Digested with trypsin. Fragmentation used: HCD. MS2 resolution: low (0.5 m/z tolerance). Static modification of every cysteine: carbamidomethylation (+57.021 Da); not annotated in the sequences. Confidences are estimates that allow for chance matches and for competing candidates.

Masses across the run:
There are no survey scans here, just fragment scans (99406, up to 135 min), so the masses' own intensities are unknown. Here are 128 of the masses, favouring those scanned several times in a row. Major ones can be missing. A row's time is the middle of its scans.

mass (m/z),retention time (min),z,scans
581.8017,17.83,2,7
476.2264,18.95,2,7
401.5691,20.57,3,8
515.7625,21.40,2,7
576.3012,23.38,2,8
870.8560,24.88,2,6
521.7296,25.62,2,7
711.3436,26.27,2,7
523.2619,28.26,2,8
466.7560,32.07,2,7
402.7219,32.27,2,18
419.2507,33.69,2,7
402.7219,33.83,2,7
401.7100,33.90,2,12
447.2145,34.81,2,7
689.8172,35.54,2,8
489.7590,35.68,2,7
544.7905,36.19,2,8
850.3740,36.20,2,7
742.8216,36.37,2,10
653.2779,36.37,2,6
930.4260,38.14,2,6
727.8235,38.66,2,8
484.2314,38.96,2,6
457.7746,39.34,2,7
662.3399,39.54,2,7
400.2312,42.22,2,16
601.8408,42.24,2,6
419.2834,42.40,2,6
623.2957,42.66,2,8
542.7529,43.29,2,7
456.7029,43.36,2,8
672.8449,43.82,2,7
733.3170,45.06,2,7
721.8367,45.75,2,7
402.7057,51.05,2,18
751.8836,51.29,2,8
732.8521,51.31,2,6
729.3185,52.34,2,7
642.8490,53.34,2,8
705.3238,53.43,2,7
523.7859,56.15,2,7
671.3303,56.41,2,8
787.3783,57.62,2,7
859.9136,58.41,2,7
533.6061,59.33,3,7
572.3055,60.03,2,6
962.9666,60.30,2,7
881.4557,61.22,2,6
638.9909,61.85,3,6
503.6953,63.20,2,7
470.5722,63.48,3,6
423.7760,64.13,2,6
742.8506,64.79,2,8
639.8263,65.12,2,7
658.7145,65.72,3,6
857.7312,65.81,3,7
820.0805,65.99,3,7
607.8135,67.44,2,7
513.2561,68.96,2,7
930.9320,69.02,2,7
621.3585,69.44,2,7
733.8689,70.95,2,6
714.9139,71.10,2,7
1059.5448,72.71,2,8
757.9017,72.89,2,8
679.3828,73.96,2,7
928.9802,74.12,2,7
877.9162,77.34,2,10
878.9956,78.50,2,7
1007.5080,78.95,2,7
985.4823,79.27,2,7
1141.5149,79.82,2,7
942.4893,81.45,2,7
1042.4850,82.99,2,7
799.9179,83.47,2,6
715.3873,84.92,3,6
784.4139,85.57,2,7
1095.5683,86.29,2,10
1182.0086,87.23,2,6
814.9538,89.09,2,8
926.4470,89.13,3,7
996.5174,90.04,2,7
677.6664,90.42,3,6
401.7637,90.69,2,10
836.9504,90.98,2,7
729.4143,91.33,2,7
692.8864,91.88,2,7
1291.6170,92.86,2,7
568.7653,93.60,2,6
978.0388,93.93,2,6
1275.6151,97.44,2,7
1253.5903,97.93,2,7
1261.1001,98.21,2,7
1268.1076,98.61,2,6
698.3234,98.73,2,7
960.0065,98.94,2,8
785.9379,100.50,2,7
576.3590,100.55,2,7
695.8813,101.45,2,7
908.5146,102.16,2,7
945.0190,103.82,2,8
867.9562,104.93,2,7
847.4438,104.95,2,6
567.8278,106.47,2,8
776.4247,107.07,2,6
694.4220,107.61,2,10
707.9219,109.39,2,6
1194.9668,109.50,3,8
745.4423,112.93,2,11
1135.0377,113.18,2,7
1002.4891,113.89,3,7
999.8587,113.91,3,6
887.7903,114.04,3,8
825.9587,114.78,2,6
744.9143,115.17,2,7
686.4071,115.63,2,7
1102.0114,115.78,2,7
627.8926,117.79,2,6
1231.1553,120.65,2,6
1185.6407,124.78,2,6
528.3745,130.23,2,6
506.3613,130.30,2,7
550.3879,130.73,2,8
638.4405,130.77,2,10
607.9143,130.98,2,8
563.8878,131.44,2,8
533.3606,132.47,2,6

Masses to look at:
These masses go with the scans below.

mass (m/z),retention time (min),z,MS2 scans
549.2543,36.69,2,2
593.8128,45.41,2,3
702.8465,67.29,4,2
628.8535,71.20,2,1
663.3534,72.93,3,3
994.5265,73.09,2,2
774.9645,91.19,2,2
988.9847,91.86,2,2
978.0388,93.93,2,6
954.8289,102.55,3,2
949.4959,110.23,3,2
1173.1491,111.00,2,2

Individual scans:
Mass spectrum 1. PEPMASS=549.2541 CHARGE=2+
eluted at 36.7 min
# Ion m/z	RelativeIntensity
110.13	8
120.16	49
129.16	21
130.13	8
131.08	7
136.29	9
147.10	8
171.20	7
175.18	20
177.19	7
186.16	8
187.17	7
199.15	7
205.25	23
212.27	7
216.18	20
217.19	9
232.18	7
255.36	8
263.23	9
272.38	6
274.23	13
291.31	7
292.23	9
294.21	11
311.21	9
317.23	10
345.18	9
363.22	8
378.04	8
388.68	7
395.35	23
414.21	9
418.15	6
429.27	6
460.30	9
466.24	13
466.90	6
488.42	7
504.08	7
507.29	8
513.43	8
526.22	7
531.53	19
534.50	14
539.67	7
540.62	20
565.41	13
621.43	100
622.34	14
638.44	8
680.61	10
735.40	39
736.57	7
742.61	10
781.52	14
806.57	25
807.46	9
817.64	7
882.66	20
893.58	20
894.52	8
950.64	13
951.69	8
Sequence: FGSANPEGYR (0.98)
Ion assignments: 136.29 is immonium Y | 175.18 is y1 | 177.19 is a2 | 205.25 is b2 | 274.23 is b3-18 | 292.23 is b3 | 311.21 is y5^2+ | 363.22 is b4 | 395.35 is y3 | 460.30 is b5-17 | 507.29 is y4-17 | 540.62 is parent-18^2+ | 621.43 is y5 | 622.34 is y5 iso1 | 735.40 is y6 | 736.57 is y6 iso1 | 806.57 is y7 | 807.46 is y7 iso1 | 893.58 is y8 | 894.52 is y8 iso1 | 950.64 is y9 | 951.69 is y9 iso1

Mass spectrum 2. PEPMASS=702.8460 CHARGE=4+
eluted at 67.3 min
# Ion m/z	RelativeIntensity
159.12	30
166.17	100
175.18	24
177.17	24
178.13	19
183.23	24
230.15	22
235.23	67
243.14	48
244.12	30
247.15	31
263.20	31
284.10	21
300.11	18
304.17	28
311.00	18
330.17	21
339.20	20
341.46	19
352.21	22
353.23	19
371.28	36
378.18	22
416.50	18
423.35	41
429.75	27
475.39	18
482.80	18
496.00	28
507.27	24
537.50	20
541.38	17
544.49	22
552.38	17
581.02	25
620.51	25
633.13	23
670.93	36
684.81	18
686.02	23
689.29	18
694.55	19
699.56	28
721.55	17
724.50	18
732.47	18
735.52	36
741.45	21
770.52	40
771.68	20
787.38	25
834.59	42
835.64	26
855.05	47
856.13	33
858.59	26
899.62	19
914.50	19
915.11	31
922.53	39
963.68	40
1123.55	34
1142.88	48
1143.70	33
Sequence: unidentified

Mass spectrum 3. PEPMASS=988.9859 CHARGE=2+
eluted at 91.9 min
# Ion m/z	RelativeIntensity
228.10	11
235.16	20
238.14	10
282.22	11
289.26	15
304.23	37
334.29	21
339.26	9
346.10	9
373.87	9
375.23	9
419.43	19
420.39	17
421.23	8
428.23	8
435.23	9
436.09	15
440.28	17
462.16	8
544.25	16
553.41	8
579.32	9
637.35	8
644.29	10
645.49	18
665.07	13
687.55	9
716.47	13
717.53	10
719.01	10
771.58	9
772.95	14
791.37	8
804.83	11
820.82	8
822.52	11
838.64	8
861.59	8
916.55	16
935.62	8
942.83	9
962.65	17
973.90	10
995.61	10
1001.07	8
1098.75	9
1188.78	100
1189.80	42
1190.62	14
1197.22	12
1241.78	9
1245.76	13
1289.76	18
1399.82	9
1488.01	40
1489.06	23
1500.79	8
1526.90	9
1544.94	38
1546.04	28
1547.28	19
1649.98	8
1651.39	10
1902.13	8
Sequence: VAYVGPTTPEMDALIDER (0.99)
Ion assignments: 304.23 is y2 | 334.29 is b3 | 419.43 is y3 | 645.49 is y5 | 716.47 is y6 | 771.58 is b8-18 | 772.95 is y14^2+ | 822.52 is y15^2+ | 962.65 is y8 | 1188.78 is y10 | 1189.80 is y10 iso1 | 1289.76 is y11 | 1488.01 is y13 | 1489.06 is y13 iso1 | 1526.90 is y14-18 | 1544.94 is y14 | 1546.04 is y14 iso1

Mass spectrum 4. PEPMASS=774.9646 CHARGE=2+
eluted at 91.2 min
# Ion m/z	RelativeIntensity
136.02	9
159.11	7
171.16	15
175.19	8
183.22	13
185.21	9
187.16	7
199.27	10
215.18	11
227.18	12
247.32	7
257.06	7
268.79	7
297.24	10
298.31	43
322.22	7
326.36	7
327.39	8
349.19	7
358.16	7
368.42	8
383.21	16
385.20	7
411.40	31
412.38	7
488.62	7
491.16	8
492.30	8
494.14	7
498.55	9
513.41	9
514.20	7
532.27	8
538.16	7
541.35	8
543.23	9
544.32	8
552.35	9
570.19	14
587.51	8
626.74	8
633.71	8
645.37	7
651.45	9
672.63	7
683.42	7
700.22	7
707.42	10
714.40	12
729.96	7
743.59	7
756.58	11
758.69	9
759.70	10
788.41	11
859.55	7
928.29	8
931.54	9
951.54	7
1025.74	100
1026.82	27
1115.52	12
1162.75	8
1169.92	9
Sequence: ALLLLPGLGAQGAQAR (0.90)
Ion assignments: 175.19 is y1 | 185.21 is b2 | 298.31 is b3 | 411.40 is b4 | 412.38 is b4 iso1 | 513.41 is y11^2+ | 570.19 is y12^2+ | 626.74 is y13^2+ | 683.42 is y7-18 | 1025.74 is y11 | 1026.82 is y11 iso1

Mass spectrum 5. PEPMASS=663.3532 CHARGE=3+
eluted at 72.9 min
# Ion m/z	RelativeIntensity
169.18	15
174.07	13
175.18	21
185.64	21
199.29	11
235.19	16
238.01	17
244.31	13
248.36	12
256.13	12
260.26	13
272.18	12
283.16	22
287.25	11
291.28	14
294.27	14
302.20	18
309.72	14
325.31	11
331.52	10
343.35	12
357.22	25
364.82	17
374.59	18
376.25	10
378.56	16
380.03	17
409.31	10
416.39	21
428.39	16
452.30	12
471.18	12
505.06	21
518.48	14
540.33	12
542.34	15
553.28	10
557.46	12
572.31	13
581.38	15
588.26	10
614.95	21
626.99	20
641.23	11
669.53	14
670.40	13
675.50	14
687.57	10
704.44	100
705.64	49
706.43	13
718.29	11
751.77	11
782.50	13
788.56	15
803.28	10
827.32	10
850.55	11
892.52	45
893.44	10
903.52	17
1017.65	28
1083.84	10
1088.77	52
Sequence: HPLIENPVANDIQLGETK (0.90)
Ion assignments: 235.19 is b2 | 248.36 is y2 | 452.30 is y8^2+ | 675.50 is y6 | 704.44 is b6 | 788.56 is y7 | 903.52 is y8 | 1017.65 is y9 | 1088.77 is y10

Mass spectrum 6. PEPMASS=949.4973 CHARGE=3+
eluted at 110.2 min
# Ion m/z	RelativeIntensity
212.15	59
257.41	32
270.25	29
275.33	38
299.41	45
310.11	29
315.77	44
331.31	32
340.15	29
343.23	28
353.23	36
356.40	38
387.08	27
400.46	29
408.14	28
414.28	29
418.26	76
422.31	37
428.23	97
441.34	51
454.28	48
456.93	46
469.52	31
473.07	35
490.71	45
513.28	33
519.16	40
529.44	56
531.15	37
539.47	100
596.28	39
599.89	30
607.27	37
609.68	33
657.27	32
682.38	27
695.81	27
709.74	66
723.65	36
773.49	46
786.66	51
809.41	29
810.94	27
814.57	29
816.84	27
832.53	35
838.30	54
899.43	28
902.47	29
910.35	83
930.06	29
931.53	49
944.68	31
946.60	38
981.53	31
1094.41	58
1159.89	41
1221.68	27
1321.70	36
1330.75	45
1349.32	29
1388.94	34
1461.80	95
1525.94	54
Sequence: LPGLEVDQQQIVDSTGALVMPDPVPAR isolated at M+1 (0.75); else something else (0.25)
Ion assignments: 270.25 is y5^2+ | 343.23 is y3 | 539.47 is y5 | 981.53 is y9 | 1221.68 is b11 | 1525.94 is y15

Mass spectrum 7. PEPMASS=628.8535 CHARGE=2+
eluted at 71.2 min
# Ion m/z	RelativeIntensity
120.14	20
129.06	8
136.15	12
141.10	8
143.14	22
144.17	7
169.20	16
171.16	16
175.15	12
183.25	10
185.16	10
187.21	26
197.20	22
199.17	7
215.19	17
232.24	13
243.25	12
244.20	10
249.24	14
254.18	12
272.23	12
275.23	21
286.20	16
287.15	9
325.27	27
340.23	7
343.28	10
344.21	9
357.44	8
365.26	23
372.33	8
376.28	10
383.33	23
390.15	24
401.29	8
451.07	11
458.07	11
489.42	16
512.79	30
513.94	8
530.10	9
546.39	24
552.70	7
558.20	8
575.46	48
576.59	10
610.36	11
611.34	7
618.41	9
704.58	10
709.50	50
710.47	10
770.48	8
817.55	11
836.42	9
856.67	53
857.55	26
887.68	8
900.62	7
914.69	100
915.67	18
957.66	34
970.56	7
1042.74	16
Sequence: LTQPLEPFVGR (0.98)
Ion assignments: 120.14 is immonium F | 175.15 is y1 | 187.21 is a2 | 197.20 is b2-18 | 215.19 is b2 | 232.24 is y2 | 325.27 is b3-18 | 343.28 is b3 | 458.07 is y8^2+ | 575.46 is y5 | 576.59 is y5 iso1 | 704.58 is y6 | 817.55 is y7 | 914.69 is y8 | 915.67 is y8 iso1 | 1042.74 is y9

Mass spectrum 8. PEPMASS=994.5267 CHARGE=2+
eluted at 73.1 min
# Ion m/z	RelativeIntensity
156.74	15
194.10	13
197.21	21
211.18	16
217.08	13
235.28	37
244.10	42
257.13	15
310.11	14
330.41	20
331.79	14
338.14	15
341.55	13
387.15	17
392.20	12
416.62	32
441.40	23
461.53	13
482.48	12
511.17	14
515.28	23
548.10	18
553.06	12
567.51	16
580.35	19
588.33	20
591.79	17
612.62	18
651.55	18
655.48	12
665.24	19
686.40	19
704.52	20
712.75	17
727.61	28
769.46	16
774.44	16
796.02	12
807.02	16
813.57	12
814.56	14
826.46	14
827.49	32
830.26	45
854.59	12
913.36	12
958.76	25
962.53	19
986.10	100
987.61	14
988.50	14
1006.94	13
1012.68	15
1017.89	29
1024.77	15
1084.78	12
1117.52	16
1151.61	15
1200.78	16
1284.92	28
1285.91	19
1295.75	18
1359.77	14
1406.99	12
Same neutral mass as scan 5, in a different charge state and at about the same time. Recurring here: scan 5's b2, b6 and y9.
Sequence: HPLIENPVANDIQLGETK (0.90)
Ion assignments: 235.28 is b2 | 330.41 is b3-18 | 461.53 is b4 | 686.40 is b6-18 | 704.52 is b6 | 1017.89 is y9 | 1200.78 is b11 | 1284.92 is y12 | 1285.91 is y12 iso1 | 1295.75 is b12-18

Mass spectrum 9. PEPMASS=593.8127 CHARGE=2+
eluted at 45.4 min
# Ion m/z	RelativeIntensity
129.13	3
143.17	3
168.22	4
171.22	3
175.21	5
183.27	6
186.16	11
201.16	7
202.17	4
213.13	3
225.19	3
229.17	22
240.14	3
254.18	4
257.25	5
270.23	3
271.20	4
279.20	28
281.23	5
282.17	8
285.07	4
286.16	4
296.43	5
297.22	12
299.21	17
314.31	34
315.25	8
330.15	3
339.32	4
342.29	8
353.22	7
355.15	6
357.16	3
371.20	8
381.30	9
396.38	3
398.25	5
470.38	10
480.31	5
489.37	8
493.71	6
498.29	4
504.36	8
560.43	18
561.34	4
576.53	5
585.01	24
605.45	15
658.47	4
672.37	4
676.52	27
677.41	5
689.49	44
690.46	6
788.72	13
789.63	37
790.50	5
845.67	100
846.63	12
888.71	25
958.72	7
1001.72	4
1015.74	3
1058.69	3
Sequence: GGGGIGVEASNLR (0.99)
Ion assignments: 175.21 is y1 | 201.16 is a4 | 229.17 is b4 | 270.23 is y2-18 | 271.20 is y2-17 | 314.31 is a5 | 342.29 is b5 | 381.30 is b6-18 | 470.38 is a7 | 480.31 is b7-18 | 489.37 is y4 | 498.29 is b7 | 560.43 is y5 | 561.34 is y5 iso1 | 585.01 is parent-18^2+ | 672.37 is y6-17 | 689.49 is y6 | 690.46 is y6 iso1 | 788.72 is y7 | 845.67 is y8 | 846.63 is y8 iso1 | 958.72 is y9 | 1015.74 is y10

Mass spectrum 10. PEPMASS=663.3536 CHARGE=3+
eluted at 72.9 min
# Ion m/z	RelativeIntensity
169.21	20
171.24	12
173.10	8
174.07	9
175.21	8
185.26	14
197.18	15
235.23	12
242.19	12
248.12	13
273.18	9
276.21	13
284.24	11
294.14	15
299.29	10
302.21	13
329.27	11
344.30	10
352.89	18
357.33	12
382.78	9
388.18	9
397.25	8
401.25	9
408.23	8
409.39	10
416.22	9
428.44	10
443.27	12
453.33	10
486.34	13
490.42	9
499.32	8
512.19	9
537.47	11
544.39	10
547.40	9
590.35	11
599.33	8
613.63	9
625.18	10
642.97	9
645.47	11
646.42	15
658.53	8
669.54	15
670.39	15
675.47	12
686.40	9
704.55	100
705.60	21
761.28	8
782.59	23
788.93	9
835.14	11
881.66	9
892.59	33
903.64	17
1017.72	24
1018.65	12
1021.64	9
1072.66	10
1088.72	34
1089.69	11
Same neutral mass as scan 8, in a different charge state and at about the same time. The peaks in common include scan 8's b2, b6 and y9.
Sequence: HPLIENPVANDIQLGETK (0.99)
Ion assignments: 235.23 is b2 | 352.89 is b6^2+ | 486.34 is b9^2+ | 547.40 is y5 | 642.97 is y12^2+ | 675.47 is y6 | 704.55 is b6 | 705.60 is b6 iso1 | 903.64 is y8 | 1017.72 is y9 | 1018.65 is y9 iso1 | 1088.72 is y10 | 1089.69 is y10 iso1

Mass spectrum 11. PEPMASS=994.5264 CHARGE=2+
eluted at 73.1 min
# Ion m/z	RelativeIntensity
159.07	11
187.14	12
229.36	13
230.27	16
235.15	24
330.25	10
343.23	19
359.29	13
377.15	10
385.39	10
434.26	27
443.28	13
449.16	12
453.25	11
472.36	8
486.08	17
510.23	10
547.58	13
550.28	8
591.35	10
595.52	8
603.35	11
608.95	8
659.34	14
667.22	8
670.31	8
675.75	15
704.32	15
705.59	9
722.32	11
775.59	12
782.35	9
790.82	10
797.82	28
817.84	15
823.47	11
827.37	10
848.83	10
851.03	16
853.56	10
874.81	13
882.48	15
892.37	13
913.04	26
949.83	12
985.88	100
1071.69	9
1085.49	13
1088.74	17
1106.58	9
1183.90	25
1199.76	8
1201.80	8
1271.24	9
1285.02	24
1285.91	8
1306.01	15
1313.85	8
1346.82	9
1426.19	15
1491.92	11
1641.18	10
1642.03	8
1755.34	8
The same neutral mass as scan 5, at another charge and at about the same time. The peaks in common include scan 5's b2, b6 and y10.
Sequence: HPLIENPVANDIQLGETK (0.99)
Ion assignments: 230.27 is y2-18 | 235.15 is b2 | 330.25 is b3-18 | 359.29 is y3-18 | 377.15 is y3 | 434.26 is y4 | 443.28 is b4-18 | 547.58 is y5 | 704.32 is b6 | 882.48 is b8-18 | 985.88 is parent-18^2+ | 1085.49 is b10 | 1088.74 is y10 | 1313.85 is b12

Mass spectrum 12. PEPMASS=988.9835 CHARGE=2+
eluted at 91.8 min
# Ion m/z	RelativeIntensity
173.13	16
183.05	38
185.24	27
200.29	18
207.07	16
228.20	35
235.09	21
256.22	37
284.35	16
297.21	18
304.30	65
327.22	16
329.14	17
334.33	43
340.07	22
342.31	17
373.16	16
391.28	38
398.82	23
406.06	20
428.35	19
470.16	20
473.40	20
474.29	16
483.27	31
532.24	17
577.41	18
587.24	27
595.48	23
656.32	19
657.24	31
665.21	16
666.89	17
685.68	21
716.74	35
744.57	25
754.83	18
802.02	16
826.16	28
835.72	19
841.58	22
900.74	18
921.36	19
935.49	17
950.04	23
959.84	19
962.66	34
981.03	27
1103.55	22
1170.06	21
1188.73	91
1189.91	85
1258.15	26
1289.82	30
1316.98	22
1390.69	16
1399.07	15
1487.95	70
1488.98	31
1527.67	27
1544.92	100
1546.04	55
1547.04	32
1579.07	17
Same precursor as scan 3 and at about the same time. The peaks in common include that scan's b3, y2, y6, y8, y10, y11, y13 and y14.
Sequence: VAYVGPTTPEMDALIDER (0.99)
Ion assignments: 304.30 is y2 | 334.33 is b3 | 716.74 is y6 | 744.57 is y13^2+ | 962.66 is y8 | 1188.73 is y10 | 1189.91 is y10 iso1 | 1289.82 is y11 | 1390.69 is y12 | 1487.95 is y13 | 1488.98 is y13 iso1 | 1544.92 is y14 | 1546.04 is y14 iso1

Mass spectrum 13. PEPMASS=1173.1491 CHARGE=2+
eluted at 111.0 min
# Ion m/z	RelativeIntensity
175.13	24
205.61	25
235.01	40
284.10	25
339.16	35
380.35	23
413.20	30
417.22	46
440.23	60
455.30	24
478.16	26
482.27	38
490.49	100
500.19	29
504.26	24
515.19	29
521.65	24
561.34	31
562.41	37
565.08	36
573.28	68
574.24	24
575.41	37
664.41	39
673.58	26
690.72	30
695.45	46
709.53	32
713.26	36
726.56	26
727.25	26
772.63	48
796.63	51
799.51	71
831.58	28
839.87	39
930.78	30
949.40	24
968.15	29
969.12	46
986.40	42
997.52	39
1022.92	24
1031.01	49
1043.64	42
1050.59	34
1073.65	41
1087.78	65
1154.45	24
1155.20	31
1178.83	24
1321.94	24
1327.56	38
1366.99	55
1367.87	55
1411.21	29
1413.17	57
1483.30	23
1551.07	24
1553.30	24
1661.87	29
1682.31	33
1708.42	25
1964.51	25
Sequence: LGLPGPQEADPALSAQLLGVEIR isolated at M+1 (0.90)
Ion assignments: 175.13 is y1 | 284.10 is b3 | 417.22 is y3 | 573.28 is y5 | 574.24 is y5 iso1 | 799.51 is y7 | 1031.01 is y20^2+ | 1087.78 is y21^2+ | 1366.99 is y13 | 1367.87 is y13 iso1

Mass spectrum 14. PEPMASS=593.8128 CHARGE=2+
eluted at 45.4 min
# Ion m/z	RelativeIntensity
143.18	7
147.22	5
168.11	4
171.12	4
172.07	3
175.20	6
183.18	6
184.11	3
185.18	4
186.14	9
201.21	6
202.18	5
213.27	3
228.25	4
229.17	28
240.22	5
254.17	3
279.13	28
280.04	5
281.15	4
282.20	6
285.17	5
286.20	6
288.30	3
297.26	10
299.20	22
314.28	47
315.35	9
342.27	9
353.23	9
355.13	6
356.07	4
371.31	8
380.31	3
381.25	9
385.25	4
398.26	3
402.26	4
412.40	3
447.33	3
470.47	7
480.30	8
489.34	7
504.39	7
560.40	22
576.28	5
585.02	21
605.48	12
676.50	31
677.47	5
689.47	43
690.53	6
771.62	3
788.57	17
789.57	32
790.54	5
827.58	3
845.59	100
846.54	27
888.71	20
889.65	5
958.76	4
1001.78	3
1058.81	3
Same precursor as scan 9 and at about the same time. Recurring here: scan 9's b5, y1, y4, y5, y6, y7, y8 and y9.
Sequence: GGGGIGVEASNLR (0.99)
Ion assignments: 175.20 is y1 | 201.21 is a4 | 229.17 is b4 | 288.30 is y2 | 314.28 is a5 | 342.27 is b5 | 371.31 is a6 | 381.25 is b6-18 | 402.26 is y3 | 480.30 is b7-18 | 489.34 is y4 | 560.40 is y5 | 585.02 is parent-18^2+ | 689.47 is y6 | 690.53 is y6 iso1 | 788.57 is y7 | 827.58 is y8-18 | 845.59 is y8 | 846.54 is y8 iso1 | 958.76 is y9

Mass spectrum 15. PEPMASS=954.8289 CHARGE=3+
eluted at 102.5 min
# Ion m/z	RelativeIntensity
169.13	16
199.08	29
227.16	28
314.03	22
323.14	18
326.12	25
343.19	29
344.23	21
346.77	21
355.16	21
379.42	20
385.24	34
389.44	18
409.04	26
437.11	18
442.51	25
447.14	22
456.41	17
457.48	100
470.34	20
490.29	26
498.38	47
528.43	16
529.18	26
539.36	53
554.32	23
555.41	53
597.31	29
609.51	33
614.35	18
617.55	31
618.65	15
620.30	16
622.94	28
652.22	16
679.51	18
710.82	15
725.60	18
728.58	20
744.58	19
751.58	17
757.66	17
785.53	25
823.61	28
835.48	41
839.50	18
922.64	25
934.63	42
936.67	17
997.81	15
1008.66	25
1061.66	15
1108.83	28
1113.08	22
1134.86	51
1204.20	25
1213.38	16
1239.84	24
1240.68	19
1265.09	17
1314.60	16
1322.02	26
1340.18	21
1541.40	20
Sequence: LPGLEVDQQQIVDSTGALVM[Oxidation]PDPVPAR isolated at M+1 (0.70); else something else (0.30)
Ion assignments: 343.19 is y3 | 442.51 is y4 | 539.36 is y5 | 609.51 is b6 | 751.58 is y7 | 835.48 is b8-17 | 1108.83 is b10

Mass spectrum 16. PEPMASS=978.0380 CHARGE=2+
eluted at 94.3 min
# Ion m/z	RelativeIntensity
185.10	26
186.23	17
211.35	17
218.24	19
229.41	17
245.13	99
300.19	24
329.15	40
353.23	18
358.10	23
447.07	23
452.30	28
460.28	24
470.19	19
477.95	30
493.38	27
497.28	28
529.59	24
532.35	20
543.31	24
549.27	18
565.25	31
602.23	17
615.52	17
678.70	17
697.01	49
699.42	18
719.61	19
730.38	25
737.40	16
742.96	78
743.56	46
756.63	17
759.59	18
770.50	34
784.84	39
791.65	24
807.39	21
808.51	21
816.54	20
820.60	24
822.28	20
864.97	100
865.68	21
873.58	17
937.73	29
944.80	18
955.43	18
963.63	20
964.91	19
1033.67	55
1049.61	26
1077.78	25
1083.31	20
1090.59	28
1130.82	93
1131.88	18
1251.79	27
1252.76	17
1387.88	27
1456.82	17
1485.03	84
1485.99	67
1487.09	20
Sequence: LIPM[Oxidation]PPGQIAGGEILFTGK (0.99)
Ion assignments: 452.30 is y4 | 565.25 is y5 | 678.70 is y6 | 742.96 is y15^2+ | 807.39 is y7 | 816.54 is y16^2+ | 864.97 is y17^2+ | 963.63 is b9 | 1130.82 is b12-18 | 1131.88 is b12-18 iso1 | 1387.88 is y14 | 1485.03 is y15 | 1485.99 is y15 iso1

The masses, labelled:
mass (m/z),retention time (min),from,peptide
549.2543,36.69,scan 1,FGSANPEGYR
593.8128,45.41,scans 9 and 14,GGGGIGVEASNLR
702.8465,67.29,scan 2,unlabelled
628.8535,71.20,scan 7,LTQPLEPFVGR
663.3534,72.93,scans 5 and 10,HPLIENPVANDIQLGETK
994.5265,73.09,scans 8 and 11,HPLIENPVANDIQLGETK
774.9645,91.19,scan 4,ALLLLPGLGAQGAQAR
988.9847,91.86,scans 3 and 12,VAYVGPTTPEMDALIDER
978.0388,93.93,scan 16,LIPM[Oxidation]PPGQIAGGEILFTGK
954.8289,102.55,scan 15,LPGLEVDQQQIVDSTGALVM[Oxidation]PDPVPAR isolated at M+1 (uncertain)
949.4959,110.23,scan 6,LPGLEVDQQQIVDSTGALVMPDPVPAR isolated at M+1 (uncertain)
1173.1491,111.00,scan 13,LGLPGPQEADPALSAQLLGVEIR isolated at M+1